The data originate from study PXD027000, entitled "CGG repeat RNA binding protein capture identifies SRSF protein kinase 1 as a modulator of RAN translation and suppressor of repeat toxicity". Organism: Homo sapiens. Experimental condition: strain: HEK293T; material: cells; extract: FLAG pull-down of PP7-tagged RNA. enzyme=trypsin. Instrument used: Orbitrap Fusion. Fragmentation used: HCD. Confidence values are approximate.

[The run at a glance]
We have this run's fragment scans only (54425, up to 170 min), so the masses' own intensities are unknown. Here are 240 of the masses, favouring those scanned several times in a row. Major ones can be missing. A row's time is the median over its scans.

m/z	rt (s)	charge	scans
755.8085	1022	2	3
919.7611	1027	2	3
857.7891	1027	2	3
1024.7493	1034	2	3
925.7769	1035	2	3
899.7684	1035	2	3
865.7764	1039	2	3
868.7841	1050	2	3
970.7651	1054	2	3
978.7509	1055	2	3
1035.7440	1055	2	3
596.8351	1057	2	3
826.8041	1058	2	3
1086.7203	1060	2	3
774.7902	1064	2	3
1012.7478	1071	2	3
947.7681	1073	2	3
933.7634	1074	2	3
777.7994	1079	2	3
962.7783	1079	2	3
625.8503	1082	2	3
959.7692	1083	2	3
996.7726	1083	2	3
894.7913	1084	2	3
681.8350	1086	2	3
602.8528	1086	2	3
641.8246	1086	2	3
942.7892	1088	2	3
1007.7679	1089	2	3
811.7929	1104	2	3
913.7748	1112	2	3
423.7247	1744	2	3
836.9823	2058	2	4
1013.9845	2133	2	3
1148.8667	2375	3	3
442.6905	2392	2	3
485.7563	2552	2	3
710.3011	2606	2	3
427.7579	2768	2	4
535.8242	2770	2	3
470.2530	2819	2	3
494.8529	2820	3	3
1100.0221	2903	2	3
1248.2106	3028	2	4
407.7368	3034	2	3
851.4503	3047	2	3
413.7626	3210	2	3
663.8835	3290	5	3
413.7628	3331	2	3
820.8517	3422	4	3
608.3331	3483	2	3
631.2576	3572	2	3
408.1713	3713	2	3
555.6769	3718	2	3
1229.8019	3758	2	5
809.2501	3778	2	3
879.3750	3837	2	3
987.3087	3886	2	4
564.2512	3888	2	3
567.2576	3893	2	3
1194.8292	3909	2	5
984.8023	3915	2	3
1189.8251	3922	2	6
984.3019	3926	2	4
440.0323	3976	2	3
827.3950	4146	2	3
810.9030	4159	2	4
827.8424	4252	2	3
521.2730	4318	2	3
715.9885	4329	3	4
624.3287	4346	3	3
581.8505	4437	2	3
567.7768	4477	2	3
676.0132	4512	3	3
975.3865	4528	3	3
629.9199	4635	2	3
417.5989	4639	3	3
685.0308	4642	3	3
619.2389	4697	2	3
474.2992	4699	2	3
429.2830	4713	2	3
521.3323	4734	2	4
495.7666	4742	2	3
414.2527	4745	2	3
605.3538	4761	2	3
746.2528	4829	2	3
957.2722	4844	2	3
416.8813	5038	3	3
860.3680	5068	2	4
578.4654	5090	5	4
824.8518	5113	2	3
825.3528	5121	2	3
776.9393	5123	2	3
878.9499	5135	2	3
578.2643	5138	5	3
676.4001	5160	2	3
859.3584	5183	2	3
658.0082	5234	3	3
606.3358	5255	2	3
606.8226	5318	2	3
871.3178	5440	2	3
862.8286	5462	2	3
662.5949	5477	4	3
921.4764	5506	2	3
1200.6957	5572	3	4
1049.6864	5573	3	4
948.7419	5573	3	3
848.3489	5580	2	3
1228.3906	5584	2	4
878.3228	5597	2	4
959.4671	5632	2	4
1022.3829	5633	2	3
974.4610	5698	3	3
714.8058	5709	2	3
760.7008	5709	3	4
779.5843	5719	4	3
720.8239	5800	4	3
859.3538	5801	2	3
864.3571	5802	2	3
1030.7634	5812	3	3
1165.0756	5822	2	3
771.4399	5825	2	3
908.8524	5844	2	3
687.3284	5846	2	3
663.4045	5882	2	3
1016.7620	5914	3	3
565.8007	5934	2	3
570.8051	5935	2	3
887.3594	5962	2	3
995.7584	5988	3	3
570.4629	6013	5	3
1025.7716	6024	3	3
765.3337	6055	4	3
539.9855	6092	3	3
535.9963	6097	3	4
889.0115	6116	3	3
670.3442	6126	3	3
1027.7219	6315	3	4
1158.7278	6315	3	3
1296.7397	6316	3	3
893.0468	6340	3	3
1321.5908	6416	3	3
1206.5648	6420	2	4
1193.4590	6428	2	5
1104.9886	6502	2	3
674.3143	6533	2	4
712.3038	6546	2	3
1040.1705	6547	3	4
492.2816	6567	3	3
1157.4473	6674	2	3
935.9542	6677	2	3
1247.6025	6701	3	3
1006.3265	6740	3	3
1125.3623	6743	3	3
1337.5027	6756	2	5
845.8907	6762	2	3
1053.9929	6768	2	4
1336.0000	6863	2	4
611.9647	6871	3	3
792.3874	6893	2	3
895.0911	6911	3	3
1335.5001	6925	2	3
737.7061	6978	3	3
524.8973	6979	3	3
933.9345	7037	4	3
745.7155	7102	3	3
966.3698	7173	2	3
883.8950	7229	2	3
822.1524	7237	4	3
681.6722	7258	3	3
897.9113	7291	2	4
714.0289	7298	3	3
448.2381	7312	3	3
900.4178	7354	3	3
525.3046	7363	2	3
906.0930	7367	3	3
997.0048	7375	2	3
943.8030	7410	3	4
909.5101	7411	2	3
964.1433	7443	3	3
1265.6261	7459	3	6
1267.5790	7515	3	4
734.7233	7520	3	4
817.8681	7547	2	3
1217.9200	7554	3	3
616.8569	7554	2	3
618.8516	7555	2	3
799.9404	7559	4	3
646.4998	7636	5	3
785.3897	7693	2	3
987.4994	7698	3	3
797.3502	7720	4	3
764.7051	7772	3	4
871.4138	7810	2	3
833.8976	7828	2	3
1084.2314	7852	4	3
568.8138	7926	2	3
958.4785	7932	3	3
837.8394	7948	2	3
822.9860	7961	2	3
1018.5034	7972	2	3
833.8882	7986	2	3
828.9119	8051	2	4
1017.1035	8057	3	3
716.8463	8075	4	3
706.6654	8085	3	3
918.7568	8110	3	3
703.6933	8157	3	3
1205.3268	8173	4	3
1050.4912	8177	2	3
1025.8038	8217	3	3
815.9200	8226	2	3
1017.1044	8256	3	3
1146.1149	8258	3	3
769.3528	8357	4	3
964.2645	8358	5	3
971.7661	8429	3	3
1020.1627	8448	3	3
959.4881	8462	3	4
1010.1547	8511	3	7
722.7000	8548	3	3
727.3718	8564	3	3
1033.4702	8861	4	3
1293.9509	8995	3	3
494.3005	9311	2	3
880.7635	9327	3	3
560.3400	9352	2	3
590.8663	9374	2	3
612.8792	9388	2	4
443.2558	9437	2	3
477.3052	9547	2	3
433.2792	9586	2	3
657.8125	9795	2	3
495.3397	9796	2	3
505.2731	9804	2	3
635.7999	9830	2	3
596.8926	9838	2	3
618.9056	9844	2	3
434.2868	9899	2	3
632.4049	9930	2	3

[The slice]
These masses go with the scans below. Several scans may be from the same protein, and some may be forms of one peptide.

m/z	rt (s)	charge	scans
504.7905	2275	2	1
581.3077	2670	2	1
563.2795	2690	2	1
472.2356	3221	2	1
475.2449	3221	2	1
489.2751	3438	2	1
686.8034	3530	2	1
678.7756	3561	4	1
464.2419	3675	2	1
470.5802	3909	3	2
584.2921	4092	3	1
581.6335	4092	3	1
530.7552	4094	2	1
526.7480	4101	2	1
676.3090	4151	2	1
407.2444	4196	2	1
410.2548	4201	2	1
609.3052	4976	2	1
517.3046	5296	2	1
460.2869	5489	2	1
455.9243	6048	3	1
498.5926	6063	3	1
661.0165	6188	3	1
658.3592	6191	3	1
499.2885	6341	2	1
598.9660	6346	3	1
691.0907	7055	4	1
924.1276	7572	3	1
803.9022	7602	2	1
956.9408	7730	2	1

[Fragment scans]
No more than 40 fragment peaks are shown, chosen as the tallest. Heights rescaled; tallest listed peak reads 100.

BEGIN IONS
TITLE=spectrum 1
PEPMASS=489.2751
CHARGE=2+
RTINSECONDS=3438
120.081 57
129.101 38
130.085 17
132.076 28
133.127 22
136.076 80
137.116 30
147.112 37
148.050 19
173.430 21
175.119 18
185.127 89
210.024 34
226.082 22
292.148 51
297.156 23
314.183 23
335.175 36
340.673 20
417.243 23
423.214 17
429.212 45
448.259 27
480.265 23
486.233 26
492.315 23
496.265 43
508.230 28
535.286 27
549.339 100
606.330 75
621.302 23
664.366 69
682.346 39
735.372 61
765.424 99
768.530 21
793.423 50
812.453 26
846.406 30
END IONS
Annotation: Imm-F (120.081); y1 (185.127); b5^2 (292.148); b2-17 (297.156); b2 (314.183); b6^2 (340.673); b3 (429.212); p-18^2 (480.265); b4 (486.233); y4 (492.315); y5 (549.339); y6 (664.366); a7 (765.424); b7 (793.423)
Top candidate: FR(+10)DGPPLR(+10), probability 0.99

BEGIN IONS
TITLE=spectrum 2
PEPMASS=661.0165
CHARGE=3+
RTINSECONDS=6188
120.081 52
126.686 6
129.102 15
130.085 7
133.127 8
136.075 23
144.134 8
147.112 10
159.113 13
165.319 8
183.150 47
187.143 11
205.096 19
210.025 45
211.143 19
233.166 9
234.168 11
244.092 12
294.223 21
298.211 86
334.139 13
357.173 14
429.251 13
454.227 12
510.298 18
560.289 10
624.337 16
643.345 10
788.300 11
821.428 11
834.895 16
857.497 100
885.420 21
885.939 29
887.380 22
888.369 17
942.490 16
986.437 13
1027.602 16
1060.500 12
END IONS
Annotation: a2 (183.150); b2 (211.143); PK(+8) internal (234.168); EN internal (244.092); y2 (298.211); y7^2 (429.251); b4 (454.227); y4 (510.298); PK(+8)NPD internal (560.289); y5 (624.337); y11^2 (643.345); y14^2 (821.428); y7 (857.497); y15^2 (885.939); y16^2 (942.490); y9 (1027.602)
Top candidate: PLENLEEEGLPK(+8)NPDLR(+10), probability 0.99

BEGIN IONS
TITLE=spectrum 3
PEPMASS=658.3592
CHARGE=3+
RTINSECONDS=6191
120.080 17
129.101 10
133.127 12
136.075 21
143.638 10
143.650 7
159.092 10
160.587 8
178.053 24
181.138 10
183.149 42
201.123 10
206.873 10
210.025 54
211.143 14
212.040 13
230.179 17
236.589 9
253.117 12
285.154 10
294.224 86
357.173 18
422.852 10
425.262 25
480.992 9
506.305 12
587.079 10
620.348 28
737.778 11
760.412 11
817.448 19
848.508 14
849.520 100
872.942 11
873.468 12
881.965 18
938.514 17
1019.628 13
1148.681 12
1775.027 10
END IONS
Compared with scan 2, the neutral mass is about 7.97 Da lighter. Shared peaks include that scan's b2. Moved by the same mass, divided by the ion's charge: that scan's y7 to 849.520, y7^2 to 425.262, y9 to 1019.628, y14^2 to 817.448, y15^2 to 881.965.
Annotation: y1 (181.138); a2 (183.149); b2 (211.143); PK(+4) internal (230.179); y2 (294.224); y7^2 (425.262); y4 (506.305); y5 (620.348); y13^2 (760.412); y14^2 (817.448); y7 (849.520); y15-18^2 (872.942); y15-17^2 (873.468); y15^2 (881.965); y16^2 (938.514); y9 (1019.628); y10 (1148.681)
Top candidate: PLENLEEEGLPK(+4)NPDLR(+6), probability 0.99

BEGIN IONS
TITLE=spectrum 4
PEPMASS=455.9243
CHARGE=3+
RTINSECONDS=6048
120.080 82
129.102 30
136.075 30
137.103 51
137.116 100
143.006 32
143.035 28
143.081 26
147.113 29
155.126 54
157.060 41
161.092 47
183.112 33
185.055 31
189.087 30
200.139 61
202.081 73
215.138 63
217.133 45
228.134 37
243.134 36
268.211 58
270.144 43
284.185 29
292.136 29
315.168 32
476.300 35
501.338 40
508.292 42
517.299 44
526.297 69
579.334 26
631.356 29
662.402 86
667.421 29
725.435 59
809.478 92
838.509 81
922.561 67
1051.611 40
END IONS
Annotation: Imm-F (120.080); y1-18 (137.116); y1 (155.126); b2-17 (185.055); NL-28 internal (200.139); b2 (202.081); LE-28 internal (215.138); NL internal (228.134); LE internal (243.134); y2 (268.211); FK(+8) internal (284.185); b3 (315.168); y4-18 (508.292); y8-18^2 (517.299); y4 (526.297); y10-17^2 (631.356); y5 (662.402); y6 (809.478); y7 (922.561); y8 (1051.611)
Top candidate: SNLELFK(+8)EELK(+8), probability 0.99

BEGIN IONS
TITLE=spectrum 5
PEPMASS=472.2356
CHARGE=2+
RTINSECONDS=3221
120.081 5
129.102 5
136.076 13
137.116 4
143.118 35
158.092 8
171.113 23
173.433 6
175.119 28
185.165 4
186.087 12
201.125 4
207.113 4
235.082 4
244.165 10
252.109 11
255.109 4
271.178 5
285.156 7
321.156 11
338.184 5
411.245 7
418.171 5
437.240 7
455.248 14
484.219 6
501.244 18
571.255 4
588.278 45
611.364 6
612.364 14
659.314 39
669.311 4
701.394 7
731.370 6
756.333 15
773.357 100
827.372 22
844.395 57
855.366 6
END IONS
Annotation: Imm-Y (136.076); a2 (143.118); y1-17 (158.092); b2 (171.113); y1 (175.119); AN internal (186.087); b3 (285.156); y2-17 (321.156); y2 (338.184); y3-17 (484.219); y3 (501.244); y4-17 (571.255); y4 (588.278); y5 (659.314); y6-17 (756.333); y6 (773.357); y7-17 (827.372); y7 (844.395)
Top candidate: VANASYYR, probability 0.99

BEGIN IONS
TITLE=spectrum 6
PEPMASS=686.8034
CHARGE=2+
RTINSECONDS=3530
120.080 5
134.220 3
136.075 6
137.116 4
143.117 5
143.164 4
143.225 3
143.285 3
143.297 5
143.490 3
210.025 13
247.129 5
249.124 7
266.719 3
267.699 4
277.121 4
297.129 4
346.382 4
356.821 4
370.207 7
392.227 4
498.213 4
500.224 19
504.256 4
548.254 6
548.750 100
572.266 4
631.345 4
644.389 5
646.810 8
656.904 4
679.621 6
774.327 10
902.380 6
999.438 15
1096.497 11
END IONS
Annotation: Imm-F (120.080); a2 (249.124); b2 (277.121); y3 (370.207); y9^2 (500.224); y10^2 (548.750); y5 (572.266); y7 (774.327); y8 (902.380); y9 (999.438); y10 (1096.497)
Top candidate: FEPPQSDSDGQR(+10), probability 0.99

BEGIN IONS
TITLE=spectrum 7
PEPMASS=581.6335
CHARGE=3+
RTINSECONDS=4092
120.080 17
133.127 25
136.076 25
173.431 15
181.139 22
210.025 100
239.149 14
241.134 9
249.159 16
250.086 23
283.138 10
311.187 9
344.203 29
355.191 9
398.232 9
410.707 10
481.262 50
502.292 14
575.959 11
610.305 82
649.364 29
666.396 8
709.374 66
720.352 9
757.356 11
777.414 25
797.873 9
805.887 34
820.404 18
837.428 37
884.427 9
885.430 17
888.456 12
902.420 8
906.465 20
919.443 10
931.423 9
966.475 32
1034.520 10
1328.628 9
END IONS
Annotation: Imm-F (120.080); Imm-Y (136.076); y1 (181.139); y3^2 (241.134); PGQ internal (283.138); y2 (344.203); y5^2 (355.191); b4-17 (398.232); y6-17^2 (410.707); y3 (481.262); b5 (502.292); p-17^3 (575.959); y4 (610.305); b6 (649.364); y5 (709.374); y12^2 (757.356); b7 (777.414); y13^2 (805.887); y6-17 (820.404); y6 (837.428); b8-18 (888.456); b8 (906.465); y7 (966.475); b9 (1034.520); y10 (1328.628)
Top candidate: K(+4)PGQSFQEQVEHYR(+6), probability 0.99

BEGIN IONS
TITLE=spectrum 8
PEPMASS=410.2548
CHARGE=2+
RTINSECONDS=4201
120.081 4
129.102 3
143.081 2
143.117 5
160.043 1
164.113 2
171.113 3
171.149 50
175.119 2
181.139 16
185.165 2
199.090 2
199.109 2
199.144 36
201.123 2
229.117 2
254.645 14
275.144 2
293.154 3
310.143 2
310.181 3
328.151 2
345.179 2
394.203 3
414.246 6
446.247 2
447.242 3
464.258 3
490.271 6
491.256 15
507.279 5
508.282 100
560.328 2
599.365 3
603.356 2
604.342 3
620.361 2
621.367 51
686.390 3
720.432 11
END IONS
Annotation: y1-17 (164.113); PT-28 internal (171.113); a2 (171.149); y1 (181.139); PT internal (199.109); b2 (199.144); y4^2 (254.645); y2-17 (293.154); y2 (310.181); PTE internal (328.151); y3-17 (394.203); y4-18 (490.271); y4-17 (491.256); y4 (508.282); y5-18 (603.356); y5-17 (604.342); y5 (621.367); y6 (720.432)
Top candidate: VVIPTER(+6), probability 0.99

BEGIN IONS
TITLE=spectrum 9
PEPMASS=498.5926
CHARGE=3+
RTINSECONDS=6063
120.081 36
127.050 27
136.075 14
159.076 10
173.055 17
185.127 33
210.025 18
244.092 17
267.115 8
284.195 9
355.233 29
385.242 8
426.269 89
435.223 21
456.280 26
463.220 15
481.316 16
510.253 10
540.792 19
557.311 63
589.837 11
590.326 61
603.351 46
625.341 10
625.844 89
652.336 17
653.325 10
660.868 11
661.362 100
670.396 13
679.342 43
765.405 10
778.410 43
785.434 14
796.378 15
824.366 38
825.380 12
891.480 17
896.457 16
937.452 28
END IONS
Annotation: b2 (173.055); y1 (185.127); b3 (244.092); y2 (284.195); y3 (355.233); y4 (426.269); VR(+10)DE internal (510.253); y9^2 (540.792); y5 (557.311); y10^2 (590.326); y11^2 (625.844); y12^2 (661.362); y6 (670.396); a8 (796.378); b8 (824.366); y8-18 (896.457); b9 (937.452)
Top candidate: GDAAVR(+10)DELMAAVR(+10), probability 0.99

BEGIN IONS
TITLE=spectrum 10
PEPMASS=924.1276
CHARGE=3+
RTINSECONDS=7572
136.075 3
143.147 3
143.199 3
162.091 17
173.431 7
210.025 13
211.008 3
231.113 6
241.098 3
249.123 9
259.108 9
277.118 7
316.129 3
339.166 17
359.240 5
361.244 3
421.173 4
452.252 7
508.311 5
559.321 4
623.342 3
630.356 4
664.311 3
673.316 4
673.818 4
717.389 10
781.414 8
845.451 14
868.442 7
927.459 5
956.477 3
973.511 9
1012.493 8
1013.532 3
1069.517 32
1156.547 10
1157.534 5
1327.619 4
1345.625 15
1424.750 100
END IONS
Annotation: nothing assigned
Top candidate: no peptide assigned

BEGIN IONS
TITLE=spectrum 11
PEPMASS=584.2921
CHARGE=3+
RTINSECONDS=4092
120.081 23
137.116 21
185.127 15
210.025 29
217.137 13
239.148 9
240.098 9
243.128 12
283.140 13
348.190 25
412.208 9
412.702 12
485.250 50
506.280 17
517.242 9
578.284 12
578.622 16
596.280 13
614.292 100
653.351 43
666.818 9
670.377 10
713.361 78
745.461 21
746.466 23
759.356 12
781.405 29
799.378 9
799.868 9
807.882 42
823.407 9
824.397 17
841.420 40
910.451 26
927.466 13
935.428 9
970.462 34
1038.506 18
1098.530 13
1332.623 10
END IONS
Annotation: Imm-F (120.081); y1 (185.127); y3^2 (243.128); PGQ internal (283.140); y2 (348.190); y6-18^2 (412.208); y6-17^2 (412.702); y3 (485.250); b5 (506.280); PGQSF internal (517.242); p-18^3 (578.284); p-17^3 (578.622); y4-18 (596.280); y4 (614.292); b6 (653.351); y10^2 (666.818); y5 (713.361); y12^2 (759.356); b7 (781.405); y13^2 (807.882); y6-18 (823.407); y6-17 (824.397); y6 (841.420); b8 (910.451); y7 (970.462); b9 (1038.506); y8 (1098.530); y10 (1332.623)
Top candidate: K(+8)PGQSFQEQVEHYR(+10), probability 0.99

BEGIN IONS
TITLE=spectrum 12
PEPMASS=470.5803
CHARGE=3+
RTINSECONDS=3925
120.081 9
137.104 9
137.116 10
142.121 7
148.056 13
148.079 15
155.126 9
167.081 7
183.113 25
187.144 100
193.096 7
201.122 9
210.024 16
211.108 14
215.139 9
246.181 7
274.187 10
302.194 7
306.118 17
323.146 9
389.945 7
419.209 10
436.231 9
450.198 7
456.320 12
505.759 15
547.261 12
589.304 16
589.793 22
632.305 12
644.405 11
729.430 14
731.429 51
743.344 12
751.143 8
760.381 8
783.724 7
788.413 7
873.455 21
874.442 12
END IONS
Annotation: Imm-F (120.081); y1-18 (137.116); y1 (155.126); a2 (187.144); b2 (215.139); y2 (302.194); QGH internal (323.146); IQGH internal (436.231); y8^2 (505.759); y10-18^2 (589.304); y10-17^2 (589.793); y5 (632.305); y6-17 (743.344); y6 (760.381); y7 (873.455)
Top candidate: TIQGHLQSENFK(+8), probability 0.99

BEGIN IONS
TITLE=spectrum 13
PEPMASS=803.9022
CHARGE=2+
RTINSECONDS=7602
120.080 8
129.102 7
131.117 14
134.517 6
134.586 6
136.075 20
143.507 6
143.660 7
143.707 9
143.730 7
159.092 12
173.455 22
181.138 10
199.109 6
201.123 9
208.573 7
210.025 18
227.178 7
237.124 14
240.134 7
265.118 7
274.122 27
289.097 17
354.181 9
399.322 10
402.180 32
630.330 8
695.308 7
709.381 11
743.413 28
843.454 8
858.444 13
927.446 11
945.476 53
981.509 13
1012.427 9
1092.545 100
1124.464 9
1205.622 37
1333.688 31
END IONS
Annotation: Imm-F (120.080); Imm-Y (136.075); y1 (181.138); TY-28 internal (237.124); TY internal (265.118); b2 (274.122); C(cam)Q internal (289.097); b3 (402.180); y5 (630.330); y6 (743.413); y7 (858.444); y8 (945.476); y9 (1092.545); y10 (1205.622); y11 (1333.688)
Top candidate: LC(cam)QIFSDLNATYR(+6), probability 0.99

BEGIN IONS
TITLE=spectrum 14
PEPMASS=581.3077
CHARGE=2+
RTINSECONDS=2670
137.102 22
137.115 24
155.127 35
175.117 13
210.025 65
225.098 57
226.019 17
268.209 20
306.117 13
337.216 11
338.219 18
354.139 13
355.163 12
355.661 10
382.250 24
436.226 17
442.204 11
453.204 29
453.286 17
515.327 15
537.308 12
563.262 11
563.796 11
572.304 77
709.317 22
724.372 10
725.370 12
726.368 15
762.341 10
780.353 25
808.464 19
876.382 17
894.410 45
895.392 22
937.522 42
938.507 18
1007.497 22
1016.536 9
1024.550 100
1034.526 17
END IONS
Annotation: y1-18 (137.115); y1 (155.127); b2 (225.098); y2 (268.209); b3 (354.139); b6^2 (355.163); y3 (382.250); QQAN internal (442.204); b4 (453.204); y4 (453.286); b5-18 (563.262); p-18^2 (572.304); b6 (709.317); b7-18 (762.341); b7 (780.353); y7 (808.464); b8-18 (876.382); b8 (894.410); y8 (937.522); b9 (1007.497); y9 (1024.550)
Top candidate: HSEVQQANLK(+8), probability 0.99

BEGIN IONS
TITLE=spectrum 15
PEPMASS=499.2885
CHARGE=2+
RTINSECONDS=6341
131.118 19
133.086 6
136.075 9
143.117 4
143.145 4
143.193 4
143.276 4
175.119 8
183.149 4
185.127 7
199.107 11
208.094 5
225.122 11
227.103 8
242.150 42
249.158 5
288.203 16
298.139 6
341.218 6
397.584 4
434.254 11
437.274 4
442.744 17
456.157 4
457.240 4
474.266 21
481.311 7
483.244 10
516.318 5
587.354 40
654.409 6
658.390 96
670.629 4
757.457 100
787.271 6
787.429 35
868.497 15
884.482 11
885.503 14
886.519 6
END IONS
Annotation: a2 (183.149); y1 (185.127); PEA internal (298.139); y8^2 (442.744); y4 (516.318); y5 (587.354); y6 (658.390); y7 (787.429); y8 (884.482)
Top candidate: LPEAAFLAR(+10), probability 0.99

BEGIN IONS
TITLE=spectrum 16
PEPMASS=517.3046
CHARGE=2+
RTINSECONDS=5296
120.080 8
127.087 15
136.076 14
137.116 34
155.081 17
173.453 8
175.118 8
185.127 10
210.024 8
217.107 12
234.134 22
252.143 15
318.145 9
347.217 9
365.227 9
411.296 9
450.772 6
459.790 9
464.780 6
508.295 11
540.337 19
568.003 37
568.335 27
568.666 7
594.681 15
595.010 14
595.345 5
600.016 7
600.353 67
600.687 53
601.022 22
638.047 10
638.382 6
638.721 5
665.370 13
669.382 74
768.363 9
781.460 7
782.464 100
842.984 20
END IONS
Annotation: y1 (185.127); b2-18 (234.134); b2 (252.143); b3-18 (347.217); b3 (365.227); y3 (411.296); y7^2 (459.790); p-18^2 (508.295); y4 (540.337); y5 (669.382); y6 (782.464)
Top candidate: DK(+8)LEEILR(+10), probability 0.99

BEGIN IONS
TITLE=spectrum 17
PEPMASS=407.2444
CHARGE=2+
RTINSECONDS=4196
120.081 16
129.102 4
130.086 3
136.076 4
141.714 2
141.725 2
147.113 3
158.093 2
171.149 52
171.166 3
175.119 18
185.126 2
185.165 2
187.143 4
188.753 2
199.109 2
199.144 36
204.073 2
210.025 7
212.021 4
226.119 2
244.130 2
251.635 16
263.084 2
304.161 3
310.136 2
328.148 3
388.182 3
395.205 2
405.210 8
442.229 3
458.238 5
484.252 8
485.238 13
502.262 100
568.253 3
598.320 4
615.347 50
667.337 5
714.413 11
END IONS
Against scan 8, this peptide measures about 6.02 Da lighter. Recurring here: scan 8's b2. Shifted by that mass, divided by the ion's charge: scan 8's y1 to 175.119, y2 to 304.161, y4 to 502.262, y4^2 to 251.635, y5 to 615.347.
Annotation: y1-17 (158.093); a2 (171.149); y1 (175.119); PT internal (199.109); b2 (199.144); y4^2 (251.635); y2 (304.161); PTE internal (328.148); y3-17 (388.182); y3 (405.210); y4-18 (484.252); y4-17 (485.238); y4 (502.262); y5-17 (598.320); y5 (615.347); y6 (714.413)
Top candidate: VVIPTER, probability 0.99

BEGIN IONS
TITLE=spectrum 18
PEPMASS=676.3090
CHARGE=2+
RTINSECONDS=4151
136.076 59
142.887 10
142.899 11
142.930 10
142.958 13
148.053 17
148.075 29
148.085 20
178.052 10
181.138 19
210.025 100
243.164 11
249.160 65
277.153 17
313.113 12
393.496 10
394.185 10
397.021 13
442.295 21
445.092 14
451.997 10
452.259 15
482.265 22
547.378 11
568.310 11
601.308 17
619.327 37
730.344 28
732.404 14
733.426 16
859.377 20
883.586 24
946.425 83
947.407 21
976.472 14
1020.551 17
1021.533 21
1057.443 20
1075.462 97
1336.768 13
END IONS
Annotation: Imm-Y (136.076); y1 (181.138); a2 (249.160); b2 (277.153); y4 (601.308); y5 (730.344); y6 (859.377); y7 (946.425); y8-18 (1057.443); y8 (1075.462)
Top candidate: YLESEEYQER(+6), probability 0.99

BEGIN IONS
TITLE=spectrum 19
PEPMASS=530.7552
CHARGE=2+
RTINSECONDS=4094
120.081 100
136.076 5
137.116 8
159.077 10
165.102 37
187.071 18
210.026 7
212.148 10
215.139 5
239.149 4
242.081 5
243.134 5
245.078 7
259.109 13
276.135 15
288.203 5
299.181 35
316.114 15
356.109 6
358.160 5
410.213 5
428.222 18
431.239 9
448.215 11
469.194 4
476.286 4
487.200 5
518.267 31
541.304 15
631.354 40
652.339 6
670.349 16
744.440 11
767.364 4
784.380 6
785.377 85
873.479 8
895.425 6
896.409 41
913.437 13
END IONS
Annotation: Imm-F (120.081); y1-18 (137.116); y2 (212.148); EL-28 internal (215.139); EL internal (243.134); DE internal (245.078); b2-17 (259.109); b2 (276.135); y3 (299.181); DEL internal (358.160); y4-18 (410.213); y4 (428.222); y8-18^2 (448.215); DELE internal (487.200); y5 (541.304); y6-18 (652.339); y6 (670.349); y7-18 (767.364); y7 (785.377); y8-18 (895.425); y8-17 (896.409); y8 (913.437)
Top candidate: FQDELESGK(+8), probability 0.99

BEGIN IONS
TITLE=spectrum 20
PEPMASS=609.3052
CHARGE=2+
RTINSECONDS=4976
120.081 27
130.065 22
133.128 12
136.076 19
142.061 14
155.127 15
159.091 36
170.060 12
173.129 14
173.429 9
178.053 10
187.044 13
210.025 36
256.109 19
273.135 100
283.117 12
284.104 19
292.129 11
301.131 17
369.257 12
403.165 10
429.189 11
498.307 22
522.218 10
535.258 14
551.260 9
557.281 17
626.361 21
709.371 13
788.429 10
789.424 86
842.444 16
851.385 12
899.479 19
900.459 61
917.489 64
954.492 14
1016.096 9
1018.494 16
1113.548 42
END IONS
Annotation: Imm-Y (136.076); y1 (155.127); Imm-W (159.091); a2 (273.135); b2-18 (283.117); b2-17 (284.104); QY internal (292.129); b2 (301.131); y3 (369.257); b3 (429.189); y4 (498.307); YQET internal (522.218); y5 (626.361); y6 (789.424); y7-18 (899.479); y7-17 (900.459); y7 (917.489)
Top candidate: NWQYQETIK(+8), probability 0.99

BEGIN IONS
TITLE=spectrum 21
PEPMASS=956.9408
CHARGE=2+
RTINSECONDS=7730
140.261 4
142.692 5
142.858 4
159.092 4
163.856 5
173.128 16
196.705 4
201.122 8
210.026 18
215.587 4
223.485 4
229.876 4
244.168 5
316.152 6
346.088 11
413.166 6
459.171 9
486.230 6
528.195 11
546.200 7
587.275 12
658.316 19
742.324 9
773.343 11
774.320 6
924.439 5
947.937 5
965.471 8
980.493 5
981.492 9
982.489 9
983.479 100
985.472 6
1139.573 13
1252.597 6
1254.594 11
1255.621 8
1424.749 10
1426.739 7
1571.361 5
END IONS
Annotation: a2 (173.128); b2 (201.122); b3 (316.152); DDD internal (346.088); b4-18 (413.166); LDDD internal (459.171); y4 (486.230); b5-18 (528.195); b5 (546.200); y5 (587.275); y6 (658.316); y7 (773.343); b7 (774.320); p-18^2 (947.937); y9-18 (965.471); y9 (983.479); y11 (1139.573); y12 (1254.594)
Top candidate: SLDDDLDGVPLDATEDSK(+8), probability 0.99

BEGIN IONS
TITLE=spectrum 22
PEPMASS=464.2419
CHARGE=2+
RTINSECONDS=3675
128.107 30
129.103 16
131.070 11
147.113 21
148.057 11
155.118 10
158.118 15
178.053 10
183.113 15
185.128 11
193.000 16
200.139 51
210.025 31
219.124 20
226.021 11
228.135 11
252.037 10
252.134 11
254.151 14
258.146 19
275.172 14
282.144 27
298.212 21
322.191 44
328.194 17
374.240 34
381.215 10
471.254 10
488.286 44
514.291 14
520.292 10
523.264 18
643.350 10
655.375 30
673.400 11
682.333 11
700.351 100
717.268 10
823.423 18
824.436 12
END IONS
Annotation: y1 (185.128); a2 (200.139); b2 (228.135); y2 (298.212); y4 (514.291); y6 (700.351)
Top candidate: NLGESEIR(+10), probability 0.98

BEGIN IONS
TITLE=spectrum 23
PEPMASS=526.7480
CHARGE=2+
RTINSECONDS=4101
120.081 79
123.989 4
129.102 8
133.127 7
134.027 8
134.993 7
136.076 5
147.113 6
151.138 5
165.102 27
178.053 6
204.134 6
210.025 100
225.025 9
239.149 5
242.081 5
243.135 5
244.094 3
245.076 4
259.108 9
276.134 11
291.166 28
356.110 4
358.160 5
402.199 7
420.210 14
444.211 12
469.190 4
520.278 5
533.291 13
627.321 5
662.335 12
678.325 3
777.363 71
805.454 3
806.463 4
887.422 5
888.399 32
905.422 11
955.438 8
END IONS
Against scan 19, the neutral mass is about 8.01 Da lighter. Recurring here: that scan's b2. Moved by the same mass: scan 19's y2 to 204.134, y3 to 291.166, y4 to 420.210, y5 to 533.291, y6 to 662.335.
Annotation: Imm-F (120.081); y1-18 (129.102); y1 (147.113); y2 (204.134); EL internal (243.135); QD internal (244.094); DE internal (245.076); b2-17 (259.108); b2 (276.134); y3 (291.166); DEL internal (358.160); y4-18 (402.199); y4 (420.210); y8-18^2 (444.211); y5 (533.291); y6 (662.335); y7 (777.363); y8-17 (888.399); y8 (905.422)
Top candidate: FQDELESGK, probability 0.99

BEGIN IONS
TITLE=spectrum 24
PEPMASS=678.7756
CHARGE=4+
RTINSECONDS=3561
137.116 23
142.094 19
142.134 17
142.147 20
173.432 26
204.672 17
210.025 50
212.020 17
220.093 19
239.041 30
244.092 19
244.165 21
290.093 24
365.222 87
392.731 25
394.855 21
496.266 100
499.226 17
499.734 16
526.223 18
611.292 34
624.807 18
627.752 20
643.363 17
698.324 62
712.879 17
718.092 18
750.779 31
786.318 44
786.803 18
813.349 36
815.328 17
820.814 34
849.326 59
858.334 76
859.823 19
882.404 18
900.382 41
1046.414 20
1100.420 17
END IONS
Annotation: b3 (290.093); y3 (365.222); y4 (496.266); y9^2 (499.226); b5 (526.223); y5 (611.292); b13^2 (627.752); y6 (698.324); b15^2 (750.779); b16^2 (786.318); y7 (813.349); b17-18^2 (820.814); b18-18^2 (849.326); b18^2 (858.334); y8 (900.382); b11 (1046.414)
Top candidate: SSDVHSSGSSDAHMDASGPSDSDMPSR(+6), probability 0.99

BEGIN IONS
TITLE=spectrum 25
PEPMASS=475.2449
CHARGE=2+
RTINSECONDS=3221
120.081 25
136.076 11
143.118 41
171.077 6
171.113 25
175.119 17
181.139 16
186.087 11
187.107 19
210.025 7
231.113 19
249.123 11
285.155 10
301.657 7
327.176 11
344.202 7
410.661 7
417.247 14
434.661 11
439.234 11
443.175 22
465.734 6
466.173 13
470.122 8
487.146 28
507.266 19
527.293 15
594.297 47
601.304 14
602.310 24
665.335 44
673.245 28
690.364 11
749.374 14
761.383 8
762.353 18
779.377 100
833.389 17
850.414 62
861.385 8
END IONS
Compared with scan 5, the neutral mass is about 6.02 Da heavier. The peaks in common include scan 5's b2 and b3. Moved by the same mass: scan 5's y1 to 181.139, y2 to 344.202, y3 to 507.266, y4 to 594.297, y5 to 665.335.
Annotation: Imm-Y (136.076); a2 (143.118); b2 (171.113); y1 (181.139); AN internal (186.087); b3 (285.155); y2-17 (327.176); y2 (344.202); y3 (507.266); y4 (594.297); y5 (665.335); y6-17 (762.353); y6 (779.377); y7-17 (833.389); y7 (850.414)
Top candidate: VANASYYR(+6), probability 0.99

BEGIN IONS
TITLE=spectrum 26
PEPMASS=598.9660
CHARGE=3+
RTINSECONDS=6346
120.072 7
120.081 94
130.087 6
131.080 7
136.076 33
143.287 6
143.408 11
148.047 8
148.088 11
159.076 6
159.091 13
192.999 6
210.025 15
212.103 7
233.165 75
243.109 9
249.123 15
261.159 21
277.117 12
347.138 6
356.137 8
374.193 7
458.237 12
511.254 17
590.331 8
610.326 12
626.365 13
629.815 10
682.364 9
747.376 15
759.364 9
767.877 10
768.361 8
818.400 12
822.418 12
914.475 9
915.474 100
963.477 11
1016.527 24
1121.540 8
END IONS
Annotation: Imm-F (120.081); Imm-Y (136.076); a2 (233.165); NQ internal (243.109); FE-28 internal (249.123); b2 (261.159); FE internal (277.117); y5^2 (374.193); y7^2 (458.237); y3 (511.254); y4 (610.326); y10^2 (629.815); y5 (747.376); y12-17^2 (759.364); y12^2 (767.877); y7 (915.474); y8 (1016.527)
Top candidate: FLFENQTPAHVYYR(+10), probability 0.99

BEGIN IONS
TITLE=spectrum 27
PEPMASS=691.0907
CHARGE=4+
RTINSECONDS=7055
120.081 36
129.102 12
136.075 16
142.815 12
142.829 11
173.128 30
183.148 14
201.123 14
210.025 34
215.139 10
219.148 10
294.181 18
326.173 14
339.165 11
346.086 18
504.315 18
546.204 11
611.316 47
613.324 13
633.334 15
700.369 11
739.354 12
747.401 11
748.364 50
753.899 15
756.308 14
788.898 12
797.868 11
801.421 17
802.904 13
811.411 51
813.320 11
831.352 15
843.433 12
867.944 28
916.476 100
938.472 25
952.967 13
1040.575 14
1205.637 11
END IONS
Annotation: Imm-F (120.081); y1-18 (129.102); a2 (173.128); b2 (201.123); y2 (294.181); DDD internal (346.086); y4 (504.315); b5 (546.204); y16^3 (611.316); y6 (747.401); y13^2 (753.899); b7-18 (756.308); y14-17^2 (802.904); y14^2 (811.411); b8-18 (813.320); b8 (831.352); y15^2 (867.944); y16^2 (916.476); y10 (1205.637)
Top candidate: SLDDDLDGVPLDATEDSKKNEPIFK, probability 0.90

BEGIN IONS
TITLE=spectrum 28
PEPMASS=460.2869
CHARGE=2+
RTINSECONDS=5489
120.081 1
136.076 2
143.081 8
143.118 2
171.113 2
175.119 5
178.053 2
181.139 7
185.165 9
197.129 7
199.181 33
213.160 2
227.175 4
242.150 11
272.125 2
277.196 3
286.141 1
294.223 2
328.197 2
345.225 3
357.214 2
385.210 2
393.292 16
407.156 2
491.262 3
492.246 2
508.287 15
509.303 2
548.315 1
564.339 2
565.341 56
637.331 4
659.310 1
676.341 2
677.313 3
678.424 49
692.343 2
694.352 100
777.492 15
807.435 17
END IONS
Annotation: nothing assigned
Top candidate: no peptide assigned

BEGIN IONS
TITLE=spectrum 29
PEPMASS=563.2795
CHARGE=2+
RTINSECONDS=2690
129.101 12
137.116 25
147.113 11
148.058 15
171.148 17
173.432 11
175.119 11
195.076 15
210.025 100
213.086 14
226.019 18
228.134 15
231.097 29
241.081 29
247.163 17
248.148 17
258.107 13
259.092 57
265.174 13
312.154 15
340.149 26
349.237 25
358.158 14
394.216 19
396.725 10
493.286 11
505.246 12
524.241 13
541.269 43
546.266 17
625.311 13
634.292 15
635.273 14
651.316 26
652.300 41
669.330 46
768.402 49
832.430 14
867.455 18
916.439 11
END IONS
Annotation: y1 (148.058); VQ internal (228.134); a2 (231.097); b2-18 (241.081); y2-18 (258.107); b2 (259.092); QK(+8) internal (265.174); b3-18 (340.149); b3 (358.158); QK(+8)E internal (394.216); VQK(+8)E internal (493.286); y4-17 (524.241); y4 (541.269); y5-18 (651.316); y5-17 (652.300); y5 (669.330); y6 (768.402); b7-18 (832.430); y7 (867.455)
Top candidate: EEVVQK(+8)EQE, probability 0.99

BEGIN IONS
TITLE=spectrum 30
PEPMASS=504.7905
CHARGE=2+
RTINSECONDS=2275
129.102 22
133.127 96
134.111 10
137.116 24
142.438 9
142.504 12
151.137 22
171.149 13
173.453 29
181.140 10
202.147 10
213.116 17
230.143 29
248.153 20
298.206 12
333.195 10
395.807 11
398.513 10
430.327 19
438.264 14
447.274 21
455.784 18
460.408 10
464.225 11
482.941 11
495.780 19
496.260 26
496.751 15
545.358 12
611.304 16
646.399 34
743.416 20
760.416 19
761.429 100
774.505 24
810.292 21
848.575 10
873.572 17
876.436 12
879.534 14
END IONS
Annotation: y1-18 (133.127); y1-17 (134.111); y1 (151.137); b2-18 (230.143); b2 (248.153); y2 (298.206); y3 (430.327); y7-18^2 (438.264); y7^2 (447.274); b4 (464.225); p-18^2 (495.780); y4 (545.358); y5 (646.399); y6-18 (743.416); y6 (761.429)
Top candidate: DK(+4)DTDK(+4)FK(+4), probability 0.99

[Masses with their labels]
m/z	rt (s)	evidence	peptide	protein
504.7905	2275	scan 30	DK(+4)DTDK(+4)FK(+4)	EIF4H
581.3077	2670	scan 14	HSEVQQANLK(+8)	COPB2
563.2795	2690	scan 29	EEVVQK(+8)EQE	EIF4H
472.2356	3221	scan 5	VANASYYR	U2SURP
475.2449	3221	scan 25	VANASYYR(+6)	U2SURP
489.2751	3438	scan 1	FR(+10)DGPPLR(+10)	EIF4H
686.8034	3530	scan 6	FEPPQSDSDGQR(+10)	U2SURP
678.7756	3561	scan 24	SSDVHSSGSSDAHMDASGPSDSDMPSR(+6)	U2SURP
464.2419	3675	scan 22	NLGESEIR(+10)	PSMD6
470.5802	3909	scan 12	TIQGHLQSENFK(+8)	U2SURP
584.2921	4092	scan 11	K(+8)PGQSFQEQVEHYR(+10)	U2SURP
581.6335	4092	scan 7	K(+4)PGQSFQEQVEHYR(+6)	U2SURP
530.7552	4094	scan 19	FQDELESGK(+8)	U2SURP
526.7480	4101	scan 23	FQDELESGK	U2SURP
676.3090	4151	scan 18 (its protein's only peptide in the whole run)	YLESEEYQER(+6)	MRPS18B (rests on one peptide)
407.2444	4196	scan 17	VVIPTER	U2SURP
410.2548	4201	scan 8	VVIPTER(+6)	U2SURP
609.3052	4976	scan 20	NWQYQETIK(+8)	PSMD6
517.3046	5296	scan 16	DK(+8)LEEILR(+10)	U2SURP (or a close relative)
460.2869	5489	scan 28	unknown	-
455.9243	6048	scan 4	SNLELFK(+8)EELK(+8)	U2SURP
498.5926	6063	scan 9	GDAAVR(+10)DELMAAVR(+10)	PSMD6
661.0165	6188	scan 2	PLENLEEEGLPK(+8)NPDLR(+10)	PSMD6
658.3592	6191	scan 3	PLENLEEEGLPK(+4)NPDLR(+6)	PSMD6
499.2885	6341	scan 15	LPEAAFLAR(+10)	COPB2
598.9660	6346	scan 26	FLFENQTPAHVYYR(+10)	U2SURP
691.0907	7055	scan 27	SLDDDLDGVPLDATEDSKKNEPIFK	U2SURP
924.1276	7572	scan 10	unknown	-
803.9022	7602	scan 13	LC(cam)QIFSDLNATYR(+6)	U2SURP
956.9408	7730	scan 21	SLDDDLDGVPLDATEDSK(+8)	U2SURP

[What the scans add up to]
- Scans 1, 29 and 30: 3 peptides of Eukaryotic translation initiation factor 4H (EIF4H, Q15056). These scans cover residues 75-82, 184-191 and 240-248 of its 248 residues.
- Scans 2, 3, 9, 20 and 22: 4 peptides of 26S proteasome non-ATPase regulatory subunit 6 (PSMD6, Q15008). These scans cover residues 2-18, 33-46, 94-101 and 363-371 of its 389 residues.
- Scans 4, 5, 6, 7, 8, 11, 12, 13, 16, 17, 19, 21, 23, 24, 25, 26 and 27: 13 peptides of U2 snRNP-associated SURP motif-containing protein (U2SURP, O15042). These scans cover residues 18-44, 202-212, 231-242, 419-425, 461-474, 540-547, 609-616, 623-647, 731-755, 854-862 and 866-879 of its 1029 residues. 1 of the peptides could also come from a close relative.
- Scans 14 and 15: 2 peptides of Coatomer subunit beta' (COPB2, P35606). These scans cover residues 319-328 and 751-759 of its 906 residues.